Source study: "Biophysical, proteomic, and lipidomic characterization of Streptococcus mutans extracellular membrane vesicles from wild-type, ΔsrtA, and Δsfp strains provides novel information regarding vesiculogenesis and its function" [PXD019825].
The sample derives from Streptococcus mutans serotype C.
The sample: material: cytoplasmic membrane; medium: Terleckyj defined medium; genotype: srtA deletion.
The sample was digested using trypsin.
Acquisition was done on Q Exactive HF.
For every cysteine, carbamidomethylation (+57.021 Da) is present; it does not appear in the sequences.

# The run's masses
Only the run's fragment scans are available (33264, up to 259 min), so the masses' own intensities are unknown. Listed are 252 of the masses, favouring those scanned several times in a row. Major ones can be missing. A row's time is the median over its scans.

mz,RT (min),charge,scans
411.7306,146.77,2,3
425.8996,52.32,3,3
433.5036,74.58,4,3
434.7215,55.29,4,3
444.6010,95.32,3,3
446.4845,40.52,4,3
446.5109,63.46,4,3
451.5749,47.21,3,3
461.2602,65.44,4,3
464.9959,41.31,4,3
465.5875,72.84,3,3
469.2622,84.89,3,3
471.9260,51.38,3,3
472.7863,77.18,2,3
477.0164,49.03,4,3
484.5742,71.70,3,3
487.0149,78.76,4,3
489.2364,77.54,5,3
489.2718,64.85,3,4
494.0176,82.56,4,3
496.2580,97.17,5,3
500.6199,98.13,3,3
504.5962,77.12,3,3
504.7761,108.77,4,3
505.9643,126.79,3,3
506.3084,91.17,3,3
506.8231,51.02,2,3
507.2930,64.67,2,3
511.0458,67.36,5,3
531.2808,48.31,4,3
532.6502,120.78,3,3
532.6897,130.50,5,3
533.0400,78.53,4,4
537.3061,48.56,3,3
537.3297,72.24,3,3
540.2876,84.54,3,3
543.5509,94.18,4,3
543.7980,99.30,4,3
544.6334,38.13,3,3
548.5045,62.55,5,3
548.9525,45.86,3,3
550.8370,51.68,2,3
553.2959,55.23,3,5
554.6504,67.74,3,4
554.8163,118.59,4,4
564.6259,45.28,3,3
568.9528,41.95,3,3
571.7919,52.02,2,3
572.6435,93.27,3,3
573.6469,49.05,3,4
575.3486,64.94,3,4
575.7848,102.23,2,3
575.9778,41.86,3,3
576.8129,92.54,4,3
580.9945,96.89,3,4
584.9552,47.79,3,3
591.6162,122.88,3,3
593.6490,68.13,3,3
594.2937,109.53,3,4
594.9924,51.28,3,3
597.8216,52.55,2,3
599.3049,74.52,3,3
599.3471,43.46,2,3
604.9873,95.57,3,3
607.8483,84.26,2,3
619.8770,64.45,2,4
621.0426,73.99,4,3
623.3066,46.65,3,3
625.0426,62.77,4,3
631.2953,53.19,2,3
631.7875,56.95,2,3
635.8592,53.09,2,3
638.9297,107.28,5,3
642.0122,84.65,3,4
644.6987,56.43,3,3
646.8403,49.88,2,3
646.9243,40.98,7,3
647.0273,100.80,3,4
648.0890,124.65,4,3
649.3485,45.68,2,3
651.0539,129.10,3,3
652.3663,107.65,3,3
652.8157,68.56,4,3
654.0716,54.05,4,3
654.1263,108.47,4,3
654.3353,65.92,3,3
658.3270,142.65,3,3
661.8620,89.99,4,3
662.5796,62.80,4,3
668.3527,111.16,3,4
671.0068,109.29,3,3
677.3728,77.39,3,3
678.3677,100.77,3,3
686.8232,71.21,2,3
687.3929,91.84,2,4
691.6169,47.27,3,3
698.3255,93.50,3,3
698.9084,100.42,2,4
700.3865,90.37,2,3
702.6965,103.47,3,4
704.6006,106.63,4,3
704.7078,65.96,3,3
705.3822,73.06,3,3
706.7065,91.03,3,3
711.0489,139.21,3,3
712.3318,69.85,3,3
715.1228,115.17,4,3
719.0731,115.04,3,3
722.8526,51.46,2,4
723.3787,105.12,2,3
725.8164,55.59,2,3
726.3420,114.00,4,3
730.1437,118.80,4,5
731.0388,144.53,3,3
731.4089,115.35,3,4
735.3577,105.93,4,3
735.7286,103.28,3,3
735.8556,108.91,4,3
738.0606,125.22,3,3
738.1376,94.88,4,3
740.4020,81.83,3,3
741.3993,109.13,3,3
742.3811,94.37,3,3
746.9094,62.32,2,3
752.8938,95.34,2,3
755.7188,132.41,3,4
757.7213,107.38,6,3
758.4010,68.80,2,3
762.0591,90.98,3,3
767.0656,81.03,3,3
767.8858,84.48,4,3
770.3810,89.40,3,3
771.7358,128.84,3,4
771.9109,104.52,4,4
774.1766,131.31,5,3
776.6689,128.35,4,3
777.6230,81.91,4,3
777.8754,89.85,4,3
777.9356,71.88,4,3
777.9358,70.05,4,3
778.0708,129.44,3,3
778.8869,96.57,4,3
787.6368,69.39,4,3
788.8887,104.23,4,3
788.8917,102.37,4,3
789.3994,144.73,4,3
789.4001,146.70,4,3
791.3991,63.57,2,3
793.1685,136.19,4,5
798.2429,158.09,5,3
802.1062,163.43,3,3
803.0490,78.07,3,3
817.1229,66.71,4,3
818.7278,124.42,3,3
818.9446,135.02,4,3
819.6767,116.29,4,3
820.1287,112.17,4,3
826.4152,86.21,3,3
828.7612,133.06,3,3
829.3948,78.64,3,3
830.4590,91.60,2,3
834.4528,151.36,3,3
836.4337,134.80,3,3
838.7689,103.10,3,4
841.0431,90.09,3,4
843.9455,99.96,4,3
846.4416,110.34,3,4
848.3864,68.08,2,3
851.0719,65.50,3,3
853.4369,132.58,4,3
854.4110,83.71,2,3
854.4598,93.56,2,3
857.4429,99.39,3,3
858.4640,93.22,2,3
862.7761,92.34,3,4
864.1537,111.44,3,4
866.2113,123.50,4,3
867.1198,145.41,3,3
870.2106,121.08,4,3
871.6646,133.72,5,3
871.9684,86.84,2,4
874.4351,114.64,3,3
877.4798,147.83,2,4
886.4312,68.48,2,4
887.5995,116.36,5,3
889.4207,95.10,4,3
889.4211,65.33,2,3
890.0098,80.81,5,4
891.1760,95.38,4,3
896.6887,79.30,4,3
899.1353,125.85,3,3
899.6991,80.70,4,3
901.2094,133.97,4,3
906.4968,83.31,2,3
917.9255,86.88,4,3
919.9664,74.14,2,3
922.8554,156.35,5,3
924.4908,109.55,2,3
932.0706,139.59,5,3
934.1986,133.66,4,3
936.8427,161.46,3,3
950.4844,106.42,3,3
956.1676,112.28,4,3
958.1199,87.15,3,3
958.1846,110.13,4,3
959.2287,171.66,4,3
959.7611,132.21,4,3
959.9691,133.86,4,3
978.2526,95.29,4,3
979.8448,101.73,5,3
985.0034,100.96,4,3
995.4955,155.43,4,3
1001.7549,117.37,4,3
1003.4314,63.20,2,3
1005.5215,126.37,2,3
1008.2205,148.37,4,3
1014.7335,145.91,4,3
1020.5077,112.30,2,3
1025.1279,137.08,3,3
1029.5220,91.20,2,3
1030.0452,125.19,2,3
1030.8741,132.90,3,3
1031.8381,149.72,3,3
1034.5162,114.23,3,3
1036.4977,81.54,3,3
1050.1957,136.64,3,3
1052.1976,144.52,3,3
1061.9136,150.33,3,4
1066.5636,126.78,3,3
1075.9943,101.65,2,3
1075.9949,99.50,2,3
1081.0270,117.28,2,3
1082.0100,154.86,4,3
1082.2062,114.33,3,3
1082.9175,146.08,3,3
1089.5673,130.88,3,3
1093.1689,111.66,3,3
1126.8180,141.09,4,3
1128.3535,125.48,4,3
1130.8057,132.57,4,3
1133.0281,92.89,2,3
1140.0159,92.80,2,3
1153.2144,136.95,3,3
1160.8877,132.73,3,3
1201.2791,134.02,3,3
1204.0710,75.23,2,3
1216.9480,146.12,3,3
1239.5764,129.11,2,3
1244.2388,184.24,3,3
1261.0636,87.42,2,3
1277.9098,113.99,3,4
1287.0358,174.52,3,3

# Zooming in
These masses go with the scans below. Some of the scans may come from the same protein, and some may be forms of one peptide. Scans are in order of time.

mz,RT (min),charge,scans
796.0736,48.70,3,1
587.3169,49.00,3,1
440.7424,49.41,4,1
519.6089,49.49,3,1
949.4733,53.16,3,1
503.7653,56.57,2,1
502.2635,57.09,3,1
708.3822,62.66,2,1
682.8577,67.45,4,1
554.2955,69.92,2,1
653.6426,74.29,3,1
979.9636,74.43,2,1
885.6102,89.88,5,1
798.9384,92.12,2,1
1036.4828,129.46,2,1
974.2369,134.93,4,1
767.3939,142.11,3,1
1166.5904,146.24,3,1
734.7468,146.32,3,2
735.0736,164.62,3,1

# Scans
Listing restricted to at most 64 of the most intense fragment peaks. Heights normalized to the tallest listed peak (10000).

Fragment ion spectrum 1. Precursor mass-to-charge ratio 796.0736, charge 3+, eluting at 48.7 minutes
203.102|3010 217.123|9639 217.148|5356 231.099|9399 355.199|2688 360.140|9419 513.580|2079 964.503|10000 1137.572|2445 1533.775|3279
Fragment annotation: y10 (1137.572) | y14 (1533.775) | y18^2 (964.503) | b2 (231.099) | b3 (360.140) | a2 (203.102) | internal-PEK (355.199)
Peptide call: TEEVPPVTPPTTPDEPTPEKPK
How sure: 60%
Protein: Glucan-binding protein C (gbpC, Q5R1R2), if the peptide is right

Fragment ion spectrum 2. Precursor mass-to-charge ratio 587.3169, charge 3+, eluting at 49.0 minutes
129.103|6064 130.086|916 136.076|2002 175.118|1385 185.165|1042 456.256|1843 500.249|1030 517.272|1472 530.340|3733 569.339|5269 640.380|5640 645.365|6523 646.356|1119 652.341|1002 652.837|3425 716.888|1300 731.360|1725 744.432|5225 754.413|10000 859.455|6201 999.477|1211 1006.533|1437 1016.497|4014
Fragment annotation: y4 (530.340) | y5 (645.365) | y6 (744.432) | y7 (859.455) | y8 (1006.533) | b4 (456.256) | b5 (569.339) | b6 (640.380) | b7 (754.413) | b9 (1016.497) | y1-H2O (129.103) | y1-NH3 (130.086) | b9-NH3 (999.477) | b9-NH3^2 (500.249)
Peptide call: VREALANFDVDNLRK
How sure: 99%
Protein: Histidinol-phosphate aminotransferase (hisC, Q8DTQ4)

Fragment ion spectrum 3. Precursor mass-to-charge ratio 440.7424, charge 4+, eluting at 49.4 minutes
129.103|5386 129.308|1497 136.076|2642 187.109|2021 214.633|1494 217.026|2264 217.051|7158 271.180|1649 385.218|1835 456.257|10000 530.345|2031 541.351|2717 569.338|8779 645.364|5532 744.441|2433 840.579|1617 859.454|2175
The same neutral mass as scan 2, in a different charge state and at about the same time. Recurring here: scan 2's b4, b5, y4, y5, y6 and y7.
Fragment annotation: y4 (530.345) | y5 (645.364) | y6 (744.441) | y7 (859.454) | b3 (385.218) | b4 (456.257) | b5 (569.338) | y1-H2O (129.103)
Peptide call: VREALANFDVDNLRK
How sure: 99%
Protein: Histidinol-phosphate aminotransferase (hisC, Q8DTQ4)

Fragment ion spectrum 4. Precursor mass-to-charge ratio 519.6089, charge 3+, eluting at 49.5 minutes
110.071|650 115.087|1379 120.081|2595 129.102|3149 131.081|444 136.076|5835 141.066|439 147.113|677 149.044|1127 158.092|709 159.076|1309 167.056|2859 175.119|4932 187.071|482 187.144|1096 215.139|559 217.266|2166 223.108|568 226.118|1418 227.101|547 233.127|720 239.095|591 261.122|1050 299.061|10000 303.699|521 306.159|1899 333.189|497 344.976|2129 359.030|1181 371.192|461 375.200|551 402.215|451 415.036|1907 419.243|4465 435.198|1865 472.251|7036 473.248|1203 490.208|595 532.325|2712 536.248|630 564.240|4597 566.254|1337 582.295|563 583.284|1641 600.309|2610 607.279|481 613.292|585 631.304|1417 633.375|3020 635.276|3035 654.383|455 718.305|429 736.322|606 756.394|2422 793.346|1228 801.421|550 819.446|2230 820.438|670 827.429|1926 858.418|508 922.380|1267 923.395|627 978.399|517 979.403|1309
Fragment annotation: y1 (175.119) | y3 (375.200) | y4 (472.251) | y5 (600.309) | y7 (756.394) | y8 (827.429) | b3 (371.192) | b5 (631.304) | b7 (801.421) | y1-NH3 (158.092) | y5-H2O (582.295) | y5-NH3 (583.284) | b5-H2O (613.292) | immonium Y (136.076)
Peptide call: QIEPYVAGVQPAER
How sure: 99%
Protein: Histidinol-phosphate aminotransferase (hisC, Q8DTQ4)
Likely interfering peptide: RYDEATGETLLMR (3+), giving y2 (306.159) | y3 (419.243) | b3 (435.198) | y4 (532.325) | b4 (564.240) | y5 (633.375) | b5 (635.276) | b6 (736.322) | b7 (793.346)

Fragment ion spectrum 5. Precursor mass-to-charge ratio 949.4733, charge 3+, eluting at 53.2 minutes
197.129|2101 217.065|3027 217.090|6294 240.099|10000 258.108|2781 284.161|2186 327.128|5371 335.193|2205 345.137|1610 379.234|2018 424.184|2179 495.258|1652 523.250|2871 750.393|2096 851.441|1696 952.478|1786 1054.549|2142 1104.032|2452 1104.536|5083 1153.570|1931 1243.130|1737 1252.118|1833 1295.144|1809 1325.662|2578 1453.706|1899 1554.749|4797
Fragment annotation: y3 (335.193) | y7 (750.393) | y8 (851.441) | y9 (952.478) | y13 (1325.662) | y14 (1453.706) | y15 (1554.749) | y21^2 (1104.032) | y22^2 (1153.570) | y25^2 (1295.144) | b2 (258.108) | b3 (345.137) | y24-NH3^2 (1243.130) | b2-H2O (240.099) | b3-H2O (327.128) | b4-H2O (424.184) | b5-H2O (523.250) | internal-PV (197.129) | internal-SPV (284.161) | y21^2 M+1 (1104.536)
Peptide call: EQSPVVTVVESHTQGNTTTTTSQVTSK
How sure: 90%
Protein: Glucan-binding protein C (gbpC, Q5R1R2)

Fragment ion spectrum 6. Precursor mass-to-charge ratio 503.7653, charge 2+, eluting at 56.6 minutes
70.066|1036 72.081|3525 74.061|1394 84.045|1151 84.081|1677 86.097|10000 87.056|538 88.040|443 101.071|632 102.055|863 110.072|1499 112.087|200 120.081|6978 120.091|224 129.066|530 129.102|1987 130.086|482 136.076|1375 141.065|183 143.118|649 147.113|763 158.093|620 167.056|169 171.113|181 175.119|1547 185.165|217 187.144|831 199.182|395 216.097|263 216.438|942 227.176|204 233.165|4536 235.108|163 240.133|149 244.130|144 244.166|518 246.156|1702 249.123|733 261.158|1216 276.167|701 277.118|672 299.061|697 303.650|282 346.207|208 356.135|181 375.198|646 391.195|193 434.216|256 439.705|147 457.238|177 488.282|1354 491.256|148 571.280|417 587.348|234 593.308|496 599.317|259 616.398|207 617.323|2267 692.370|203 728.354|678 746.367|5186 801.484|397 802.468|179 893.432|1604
Fragment annotation: y1 (175.119) | y2 (246.156) | y3 (375.198) | y4 (488.282) | y5 (617.323) | y6 (746.367) | y7 (893.432) | b2 (261.158) | y1-NH3 (158.093) | y5-H2O (599.317) | y6-H2O (728.354) | a2 (233.165) | internal-FE-CO (249.123) | internal-FE (277.118) | immonium E-H2O (84.045) | immonium L/I (86.097) | immonium E (102.055) | immonium R-NH3 (112.087) | immonium F (120.081)
Peptide call: LFEELEAR
How sure: 99%
Protein: Histidinol-phosphate aminotransferase (hisC, Q8DTQ4)
Likely interfering peptide: HGIEGVVVIGGDGSYHGAMR (4+), giving y4 (434.216) | y5 (571.280) | b6 (593.308) | b7 (692.370)

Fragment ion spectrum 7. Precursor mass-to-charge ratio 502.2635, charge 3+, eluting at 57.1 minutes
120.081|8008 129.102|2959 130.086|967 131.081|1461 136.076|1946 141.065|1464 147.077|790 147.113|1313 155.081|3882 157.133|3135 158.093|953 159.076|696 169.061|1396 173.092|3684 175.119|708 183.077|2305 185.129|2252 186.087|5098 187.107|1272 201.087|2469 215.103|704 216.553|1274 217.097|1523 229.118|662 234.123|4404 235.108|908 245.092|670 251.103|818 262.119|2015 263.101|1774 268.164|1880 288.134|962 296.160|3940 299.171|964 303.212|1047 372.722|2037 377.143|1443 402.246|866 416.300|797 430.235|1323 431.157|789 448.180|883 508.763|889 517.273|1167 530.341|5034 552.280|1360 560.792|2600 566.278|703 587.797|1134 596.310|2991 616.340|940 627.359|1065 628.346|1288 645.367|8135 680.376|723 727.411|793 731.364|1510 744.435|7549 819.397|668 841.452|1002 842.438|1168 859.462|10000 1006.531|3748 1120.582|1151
Relative to scan 2, the neutral mass is about 255.16 Da lighter. Recurring here: scan 2's y4, y5, y6, y7 and y8.
Fragment annotation: y1 (147.113) | y2 (303.212) | y3 (416.300) | y4 (530.341) | y5 (645.367) | y6 (744.435) | y6^2 (372.722) | y7 (859.462) | y7^2 (430.235) | y8 (1006.531) | y9 (1120.582) | y9^2 (560.792) | y10^2 (596.310) | b2 (201.087) | y1-H2O (129.102) | y1-NH3 (130.086) | y5-H2O (627.359) | y5-NH3 (628.346) | y6-NH3 (727.411) | y7-H2O (841.452) | y7-NH3 (842.438) | y9-NH3^2 (552.280) | y10-NH3^2 (587.797) | b2-H2O (183.077) | b3-H2O (296.160) | a2 (173.092) | internal-AL-CO (157.133) | internal-AN-CO (158.093) | internal-AL (185.129) | internal-AN (186.087) | internal-DV-CO (187.107) | internal-DV (215.103) | internal-NF-CO (234.123) | internal-FD-CO (235.108) | internal-NF (262.119) | internal-FD (263.101) | internal-LAN (299.171) | internal-NFD (377.143) | internal-ANFD (448.180) | immonium F (120.081)
Peptide call: EALANFDVDNLRK
How sure: 99%
Protein: Histidinol-phosphate aminotransferase (hisC, Q8DTQ4)

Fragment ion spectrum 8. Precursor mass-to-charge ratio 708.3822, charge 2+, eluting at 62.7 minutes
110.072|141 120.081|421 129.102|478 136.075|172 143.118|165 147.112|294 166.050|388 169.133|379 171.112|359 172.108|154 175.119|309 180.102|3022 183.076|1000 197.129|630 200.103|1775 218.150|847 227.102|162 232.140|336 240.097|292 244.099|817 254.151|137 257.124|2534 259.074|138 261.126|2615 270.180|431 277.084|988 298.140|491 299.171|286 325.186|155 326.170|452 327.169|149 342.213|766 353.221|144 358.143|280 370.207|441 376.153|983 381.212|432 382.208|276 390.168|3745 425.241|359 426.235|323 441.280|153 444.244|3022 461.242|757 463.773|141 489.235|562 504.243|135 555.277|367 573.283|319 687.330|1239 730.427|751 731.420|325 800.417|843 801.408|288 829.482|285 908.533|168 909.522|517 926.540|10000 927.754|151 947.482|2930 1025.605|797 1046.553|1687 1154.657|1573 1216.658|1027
Fragment annotation: y1 (147.112) | y2 (218.150) | y4 (444.244) | y5 (573.283) | y6 (687.330) | y7 (800.417) | y8 (947.482) | y9 (1046.553) | y11 (1216.658) | b2 (200.103) | b3 (257.124) | b4 (370.207) | y1-H2O (129.102) | y4-H2O (426.235) | y5-H2O (555.277) | b2-NH3 (183.076) | b3-NH3 (240.097) | a2 (172.108) | a4 (342.213) | internal-GLV (270.180) | internal-PEA (298.140) | internal-QGL (299.171) | internal-FINE (504.243) | immonium F (120.081)
Peptide call: AQGLVFINEPEAK
How sure: 99%
Protein: Glucan-binding protein C (gbpC, Q5R1R2)

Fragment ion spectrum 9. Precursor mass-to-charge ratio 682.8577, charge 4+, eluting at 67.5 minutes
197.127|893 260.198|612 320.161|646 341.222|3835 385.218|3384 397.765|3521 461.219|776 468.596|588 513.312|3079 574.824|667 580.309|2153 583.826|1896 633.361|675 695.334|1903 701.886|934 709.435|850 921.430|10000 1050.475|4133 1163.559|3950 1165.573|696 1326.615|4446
Fragment annotation: y4 (580.309) | y5 (695.334) | y7 (921.430) | y7^2 (461.219) | y8 (1050.475) | y9 (1163.559) | y10 (1326.615) | b3 (385.218) | b4 (513.312) | b6 (709.435) | b11^2 (583.826) | b12^2 (633.361) | b13^2 (701.886) | b11-H2O^2 (574.824) | internal-PV (197.127)
Peptide call: RLDKPVLATGDVHYLEPEDEIYR
How sure: 90%
Protein: DNA polymerase III PolC-type (polC, Q8DWE0)

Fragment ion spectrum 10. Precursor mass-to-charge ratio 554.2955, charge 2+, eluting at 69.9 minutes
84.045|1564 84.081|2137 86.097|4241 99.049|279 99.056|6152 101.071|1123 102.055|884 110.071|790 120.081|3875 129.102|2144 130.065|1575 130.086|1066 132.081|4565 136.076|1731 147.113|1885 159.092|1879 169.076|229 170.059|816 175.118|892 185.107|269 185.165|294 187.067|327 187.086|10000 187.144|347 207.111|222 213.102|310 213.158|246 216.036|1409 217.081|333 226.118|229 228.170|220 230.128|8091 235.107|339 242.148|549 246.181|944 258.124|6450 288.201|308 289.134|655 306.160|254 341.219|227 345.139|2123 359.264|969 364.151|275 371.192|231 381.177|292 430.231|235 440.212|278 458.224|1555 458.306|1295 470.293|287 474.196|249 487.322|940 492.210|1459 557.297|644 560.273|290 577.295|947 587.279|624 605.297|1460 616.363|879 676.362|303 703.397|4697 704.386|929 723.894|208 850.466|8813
Fragment annotation: y1 (147.113) | y2 (246.181) | y3 (359.264) | y4 (487.322) | y5 (616.363) | y6 (703.397) | y7 (850.466) | b2 (258.124) | y1-H2O (129.102) | y1-NH3 (130.086) | y2-H2O (228.170) | y4-NH3 (470.293) | a2 (230.128) | internal-LV-CO (185.165) | internal-FS-CO (207.111) | internal-LV (213.158) | internal-SE (217.081) | internal-FS (235.107) | internal-QL (242.148) | internal-QLV (341.219) | internal-SEQ (345.139) | internal-FSE (364.151) | internal-EQL (371.192) | internal-SEQL (458.224) | internal-FSEQ (492.210) | immonium E-H2O (84.045) | immonium K-NH3 (84.081) | immonium L/I (86.097) | immonium Q (101.071) | immonium E (102.055) | immonium F (120.081) | immonium W (159.092)
Peptide call: AWFSEQLVK
How sure: 99%
Protein: Histidinol-phosphate aminotransferase (hisC, Q8DTQ4)

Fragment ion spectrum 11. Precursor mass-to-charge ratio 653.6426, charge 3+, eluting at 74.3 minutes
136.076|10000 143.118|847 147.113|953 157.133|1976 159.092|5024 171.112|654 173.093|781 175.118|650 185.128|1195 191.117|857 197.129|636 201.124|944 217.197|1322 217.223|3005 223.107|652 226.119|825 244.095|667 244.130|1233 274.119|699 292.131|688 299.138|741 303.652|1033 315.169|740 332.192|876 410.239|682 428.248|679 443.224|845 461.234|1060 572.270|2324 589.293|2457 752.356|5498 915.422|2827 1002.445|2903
Fragment annotation: y1 (147.113) | y3 (332.192) | y4 (461.234) | y5 (589.293) | y6 (752.356) | y7 (915.422) | y8 (1002.445) | b2 (185.128) | b5 (428.248) | y2-NH3 (201.124) | y3-NH3 (315.169) | y4-H2O (443.224) | y5-NH3 (572.270) | b5-H2O (410.239) | a2 (157.133) | internal-AV-CO (143.118) | internal-AV (171.112) | internal-AT (173.093) | internal-ATA-H2O (226.119) | internal-ATA (244.130) | internal-WS (274.119) | internal-YQ (292.131) | immonium Y (136.076) | immonium W (159.092)
Peptide call: LATAAVEDWSYYQENAK
How sure: 99%
Protein: Histidinol-phosphate aminotransferase (hisC, Q8DTQ4)

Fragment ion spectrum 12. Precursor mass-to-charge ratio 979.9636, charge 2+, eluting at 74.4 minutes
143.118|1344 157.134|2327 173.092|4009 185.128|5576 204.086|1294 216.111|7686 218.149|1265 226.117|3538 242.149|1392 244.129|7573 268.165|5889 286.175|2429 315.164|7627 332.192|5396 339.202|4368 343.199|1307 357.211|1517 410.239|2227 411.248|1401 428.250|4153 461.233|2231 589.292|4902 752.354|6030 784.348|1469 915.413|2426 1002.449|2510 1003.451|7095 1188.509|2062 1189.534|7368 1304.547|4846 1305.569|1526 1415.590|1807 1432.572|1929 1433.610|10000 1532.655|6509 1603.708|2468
Same neutral mass as scan 11, at another charge and at about the same time. Recurring here: that scan's b2, b5, y3, y4, y5, y6, y7 and y8.
Fragment annotation: y2 (218.149) | y3 (332.192) | y4 (461.233) | y5 (589.292) | y6 (752.354) | y7 (915.413) | y8 (1002.449) | b2 (185.128) | b3 (286.175) | b4 (357.211) | b5 (428.250) | y3-NH3 (315.164) | b3-H2O (268.165) | b4-H2O (339.202) | b5-H2O (410.239) | a2 (157.134) | internal-AT (173.092) | internal-ATA-H2O (226.117) | internal-AAV (242.149) | internal-ATA (244.129) | internal-TAAV (343.199)
Peptide call: LATAAVEDWSYYQENAK
How sure: 99%
Protein: Histidinol-phosphate aminotransferase (hisC, Q8DTQ4)

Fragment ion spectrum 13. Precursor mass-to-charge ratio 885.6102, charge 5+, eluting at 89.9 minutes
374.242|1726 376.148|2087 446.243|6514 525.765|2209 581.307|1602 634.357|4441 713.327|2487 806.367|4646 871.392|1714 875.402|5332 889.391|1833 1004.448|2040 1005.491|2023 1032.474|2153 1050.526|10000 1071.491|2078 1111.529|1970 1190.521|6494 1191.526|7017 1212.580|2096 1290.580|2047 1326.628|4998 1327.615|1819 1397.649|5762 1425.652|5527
Fragment annotation: y4 (581.307) | y8 (1050.526) | y8^2 (525.765) | y11 (1425.652) | y11^2 (713.327) | b27^3 (1032.474) | internal-PYD (376.148)
Peptide call: QKHATEDILQQYNTDNYTASDFTQANPYDPKEDTWFK selected as M+1
How sure: 30%
Other possibilities: QKHATEDILQQYNTDNYTASDFTQAN(+0.98)PYDPKEDTWFK (10%); QKHATEDILQQYN(+0.98)TDNYTASDFTQANPYDPKEDTWFK (5%); QKHATEDILQQYNTDN(+0.98)YTASDFTQANPYDPKEDTWFK (5%)
Protein: Glucan-binding protein C (gbpC, Q5R1R2), if the peptide is right

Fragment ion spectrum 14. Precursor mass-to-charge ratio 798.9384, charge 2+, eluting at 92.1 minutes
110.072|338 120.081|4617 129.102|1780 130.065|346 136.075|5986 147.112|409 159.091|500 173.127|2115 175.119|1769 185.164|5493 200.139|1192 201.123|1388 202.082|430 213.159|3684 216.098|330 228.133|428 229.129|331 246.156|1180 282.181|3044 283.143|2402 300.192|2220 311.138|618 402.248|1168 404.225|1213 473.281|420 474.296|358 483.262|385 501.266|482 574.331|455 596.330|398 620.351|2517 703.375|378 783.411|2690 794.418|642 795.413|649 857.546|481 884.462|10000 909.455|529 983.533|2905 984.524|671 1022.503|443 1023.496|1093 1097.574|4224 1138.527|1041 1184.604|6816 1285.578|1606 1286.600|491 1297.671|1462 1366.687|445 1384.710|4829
Fragment annotation: y1 (175.119) | y2 (246.156) | y4 (402.248) | y5 (473.281) | y6 (620.351) | y7 (783.411) | y8 (884.462) | y9 (983.533) | y10 (1097.574) | y11 (1184.604) | y13 (1384.710) | b2 (213.159) | b3 (300.192) | y2-NH3 (229.129) | y9-H2O^2 (483.262) | b3-H2O (282.181) | a2 (185.164) | internal-SL-CO (173.127) | internal-SL (201.123) | internal-SN (202.082) | internal-AGV (228.133) | internal-YF-CO (283.143) | internal-YF (311.138) | immonium F (120.081) | immonium Y (136.075)
Peptide call: LVSLSNVTYFAGVAR
How sure: 99%
Protein: DNA polymerase III PolC-type (polC, Q8DWE0)

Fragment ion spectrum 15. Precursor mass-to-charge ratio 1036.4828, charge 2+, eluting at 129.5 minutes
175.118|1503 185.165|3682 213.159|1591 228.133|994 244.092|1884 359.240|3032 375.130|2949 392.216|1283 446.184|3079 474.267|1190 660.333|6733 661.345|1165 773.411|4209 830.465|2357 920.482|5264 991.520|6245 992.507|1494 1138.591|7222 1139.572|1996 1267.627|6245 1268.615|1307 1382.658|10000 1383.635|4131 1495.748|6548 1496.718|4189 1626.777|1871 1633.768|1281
Fragment annotation: y1 (175.118) | y3 (359.240) | y4 (474.267) | y6 (660.333) | y7 (773.411) | y8 (920.482) | y9 (991.520) | y10 (1138.591) | y11 (1267.627) | y12 (1382.658) | y13 (1495.748) | y14 (1626.777) | b4 (446.184) | internal-NE (244.092) | internal-NEM (375.130)
Peptide call: TTNEMLDEFAFLGEDLAR
How sure: 99%
Protein: DNA polymerase III PolC-type (polC, Q8DWE0)

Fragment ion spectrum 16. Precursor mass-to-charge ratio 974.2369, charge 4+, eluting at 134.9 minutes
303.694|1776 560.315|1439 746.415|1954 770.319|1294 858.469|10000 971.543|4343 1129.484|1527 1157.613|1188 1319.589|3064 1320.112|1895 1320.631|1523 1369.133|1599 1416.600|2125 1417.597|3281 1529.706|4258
Fragment annotation: y8 (858.469) | y9 (971.543) | y10 (1157.613) | b7 (770.319) | b13 (1416.600) | b14 (1529.706) | b26^2 (1369.133) | b13 M+1 (1417.597)
Peptide call: GMVDETHPTTFAELLQLSGLSHGTDVWLGNAQDLIK
How sure: 60%
Protein: DNA polymerase III PolC-type (polC, Q8DWE0), if the peptide is right

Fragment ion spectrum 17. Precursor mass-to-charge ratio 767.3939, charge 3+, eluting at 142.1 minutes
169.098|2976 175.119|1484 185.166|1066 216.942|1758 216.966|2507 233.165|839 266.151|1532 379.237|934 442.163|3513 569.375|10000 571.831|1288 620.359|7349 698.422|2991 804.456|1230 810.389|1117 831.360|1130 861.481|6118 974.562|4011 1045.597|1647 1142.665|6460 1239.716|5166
Fragment annotation: y1 (175.119) | y5 (569.375) | y6 (698.422) | y7 (861.481) | y8 (974.562) | y9 (1045.597) | y10 (1142.665) | y10^2 (571.831) | y11 (1239.716) | y11^2 (620.359) | b3 (442.163) | b6 (831.360) | internal-PA (169.098) | internal-PPA (266.151) | internal-PPAL (379.237)
Peptide call: YYDFIEVMPPALYEPLLAR
How sure: 99%
Protein: DNA polymerase III PolC-type (polC, Q8DWE0)

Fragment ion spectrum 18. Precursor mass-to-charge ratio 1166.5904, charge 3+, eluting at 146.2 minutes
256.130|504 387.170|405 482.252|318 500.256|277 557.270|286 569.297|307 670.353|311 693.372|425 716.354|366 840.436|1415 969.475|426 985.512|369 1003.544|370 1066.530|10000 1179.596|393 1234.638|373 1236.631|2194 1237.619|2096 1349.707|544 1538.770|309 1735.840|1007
Fragment annotation: y6 (693.372) | y7 (840.436) | y8 (969.475) | y9 (1066.530) | y10 (1179.596) | y11 (1236.631) | y12 (1349.707) | b10 (1003.544) | y29-NH3^2 (1538.770) | b7-H2O (716.354) | internal-GTP (256.130) | internal-PTGM (387.170) | internal-PTGMLG (557.270)
Peptide call: LFSGTEVLGVTEEEIGTPTGMLGIPEFGTNFVR
How sure: 90%
Protein: DNA polymerase III PolC-type (polC, Q8DWE0)

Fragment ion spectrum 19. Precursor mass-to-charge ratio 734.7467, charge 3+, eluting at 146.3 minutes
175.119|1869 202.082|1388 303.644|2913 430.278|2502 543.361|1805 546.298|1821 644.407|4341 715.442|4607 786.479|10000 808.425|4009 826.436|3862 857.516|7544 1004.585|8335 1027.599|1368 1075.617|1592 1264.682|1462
Fragment annotation: y1 (175.119) | y4 (430.278) | y5 (543.361) | y6 (644.407) | y7 (715.442) | y8 (786.479) | y9 (857.516) | y10 (1004.585) | y11 (1075.617) | b9 (826.436) | b9-H2O (808.425)
Peptide call: QNGLATLGAISTAFAAATLIAAR
How sure: 90%
Protein: Glucan-binding protein C (gbpC, Q5R1R2)

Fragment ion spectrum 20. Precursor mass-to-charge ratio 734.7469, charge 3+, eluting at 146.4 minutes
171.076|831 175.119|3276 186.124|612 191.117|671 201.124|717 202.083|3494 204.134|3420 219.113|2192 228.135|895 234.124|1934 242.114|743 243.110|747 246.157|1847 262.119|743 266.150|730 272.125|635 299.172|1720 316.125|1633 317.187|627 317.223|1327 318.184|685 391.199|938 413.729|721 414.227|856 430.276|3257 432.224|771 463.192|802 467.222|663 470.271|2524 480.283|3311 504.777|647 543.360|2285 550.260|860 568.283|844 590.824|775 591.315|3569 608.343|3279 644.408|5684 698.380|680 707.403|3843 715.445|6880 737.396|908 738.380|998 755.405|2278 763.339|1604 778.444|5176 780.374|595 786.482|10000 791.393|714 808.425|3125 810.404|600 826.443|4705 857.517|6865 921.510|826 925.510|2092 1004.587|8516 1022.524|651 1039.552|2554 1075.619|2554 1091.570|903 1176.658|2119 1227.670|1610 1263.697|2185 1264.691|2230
The same precursor as scan 19 and at about the same time. Recurring here: that scan's y4, y5, y6, y7, y8, y9, y10 and y11.
Fragment annotation: y1 (175.119) | y2 (246.157) | y4 (430.276) | y5 (543.360) | y6 (644.408) | y7 (715.445) | y8 (786.482) | y9 (857.517) | y10 (1004.587) | y11 (1075.619) | y12 (1176.658) | y13 (1263.697) | b2 (243.110) | b7 (698.380) | b8 (755.405) | b9 (826.443) | b5-NH3 (467.222) | b8-H2O (737.396) | b8-NH3 (738.380) | b9-H2O (808.425) | b10-H2O (921.510) | internal-AF-CO (191.117) | internal-IS (201.124) | internal-AF (219.113) | internal-TAFA (391.199) | y13 M+1 (1264.691)
Peptide call: QNGLATLGAISTAFAAATLIAAR
How sure: 99%
Protein: Glucan-binding protein C (gbpC, Q5R1R2)

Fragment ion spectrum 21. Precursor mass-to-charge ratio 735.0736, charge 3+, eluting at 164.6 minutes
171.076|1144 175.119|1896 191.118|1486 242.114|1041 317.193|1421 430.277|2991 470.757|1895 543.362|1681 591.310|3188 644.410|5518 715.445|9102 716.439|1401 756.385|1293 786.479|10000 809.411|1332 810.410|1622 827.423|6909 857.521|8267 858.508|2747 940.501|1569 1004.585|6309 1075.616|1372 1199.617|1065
Against scan 20, the neutral mass is about 0.98 Da heavier. The peaks in common include scan 20's y4, y5, y6, y7, y8, y9, y10 and y11. Shifted by that mass: scan 20's b8 to 756.385, b9 to 827.423.
Fragment annotation: y1 (175.119) | y3 (317.193) | y4 (430.277) | y5 (543.362) | y6 (644.410) | y7 (715.445) | y8 (786.479) | y9 (857.521) | y10 (1004.585) | y11 (1075.616) | b8 (756.385) | b9 (827.423) | b10 (940.501) | b13 (1199.617) | b9-H2O (809.411) | b9-NH3 (810.410)
Peptide call: QN(+0.98)GLATLGAISTAFAAATLIAAR
How sure: 95%
Protein: Glucan-binding protein C (gbpC, Q5R1R2)

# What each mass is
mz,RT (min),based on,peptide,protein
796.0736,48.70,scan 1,TEEVPPVTPPTTPDEPTPEKPK (uncertain),"gbpC, if the peptide is right"
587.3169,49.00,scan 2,VREALANFDVDNLRK,hisC
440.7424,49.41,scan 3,VREALANFDVDNLRK,hisC
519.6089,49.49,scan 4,QIEPYVAGVQPAER,hisC
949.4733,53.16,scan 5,EQSPVVTVVESHTQGNTTTTTSQVTSK,gbpC
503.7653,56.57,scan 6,LFEELEAR,hisC
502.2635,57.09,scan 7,EALANFDVDNLRK,hisC
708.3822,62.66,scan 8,AQGLVFINEPEAK,gbpC
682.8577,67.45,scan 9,RLDKPVLATGDVHYLEPEDEIYR,polC
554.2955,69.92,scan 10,AWFSEQLVK,hisC
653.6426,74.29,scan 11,LATAAVEDWSYYQENAK,hisC
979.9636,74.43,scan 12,LATAAVEDWSYYQENAK,hisC
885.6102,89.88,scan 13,QKHATEDILQQYNTDNYTASDFTQANPYDPKEDTWFK selected as M+1 (only a guess),"gbpC, if the peptide is right"
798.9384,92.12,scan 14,LVSLSNVTYFAGVAR,polC
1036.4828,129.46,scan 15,TTNEMLDEFAFLGEDLAR,polC
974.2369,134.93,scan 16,GMVDETHPTTFAELLQLSGLSHGTDVWLGNAQDLIK (uncertain),"polC, if the peptide is right"
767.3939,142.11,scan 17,YYDFIEVMPPALYEPLLAR,polC
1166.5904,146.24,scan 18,LFSGTEVLGVTEEEIGTPTGMLGIPEFGTNFVR,polC
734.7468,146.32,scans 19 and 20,QNGLATLGAISTAFAAATLIAAR,gbpC
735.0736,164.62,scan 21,QN(+0.98)GLATLGAISTAFAAATLIAAR,gbpC

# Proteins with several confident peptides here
- Scans 2, 3, 4, 6, 7, 10, 11 and 12: 6 peptides of Histidinol-phosphate aminotransferase (hisC, Q8DTQ4). These scans cover residues 7-20, 38-52, 247-263, 270-278 and 303-310 of its 349 residues.
- Scans 5, 8, 19, 20 and 21: 3 peptides of Glucan-binding protein C (gbpC, Q5R1R2). These scans cover residues 56-82, 184-196 and 557-579 of its 583 residues. Scans 1 and 13 may belong here too.
- Scans 9, 14, 15, 17 and 18: 5 peptides of DNA polymerase III PolC-type (polC, Q8DWE0). These scans cover residues 634-648, 690-708, 730-752, 787-804 and 1141-1173 of its 1465 residues. Scan 16 may belong here too.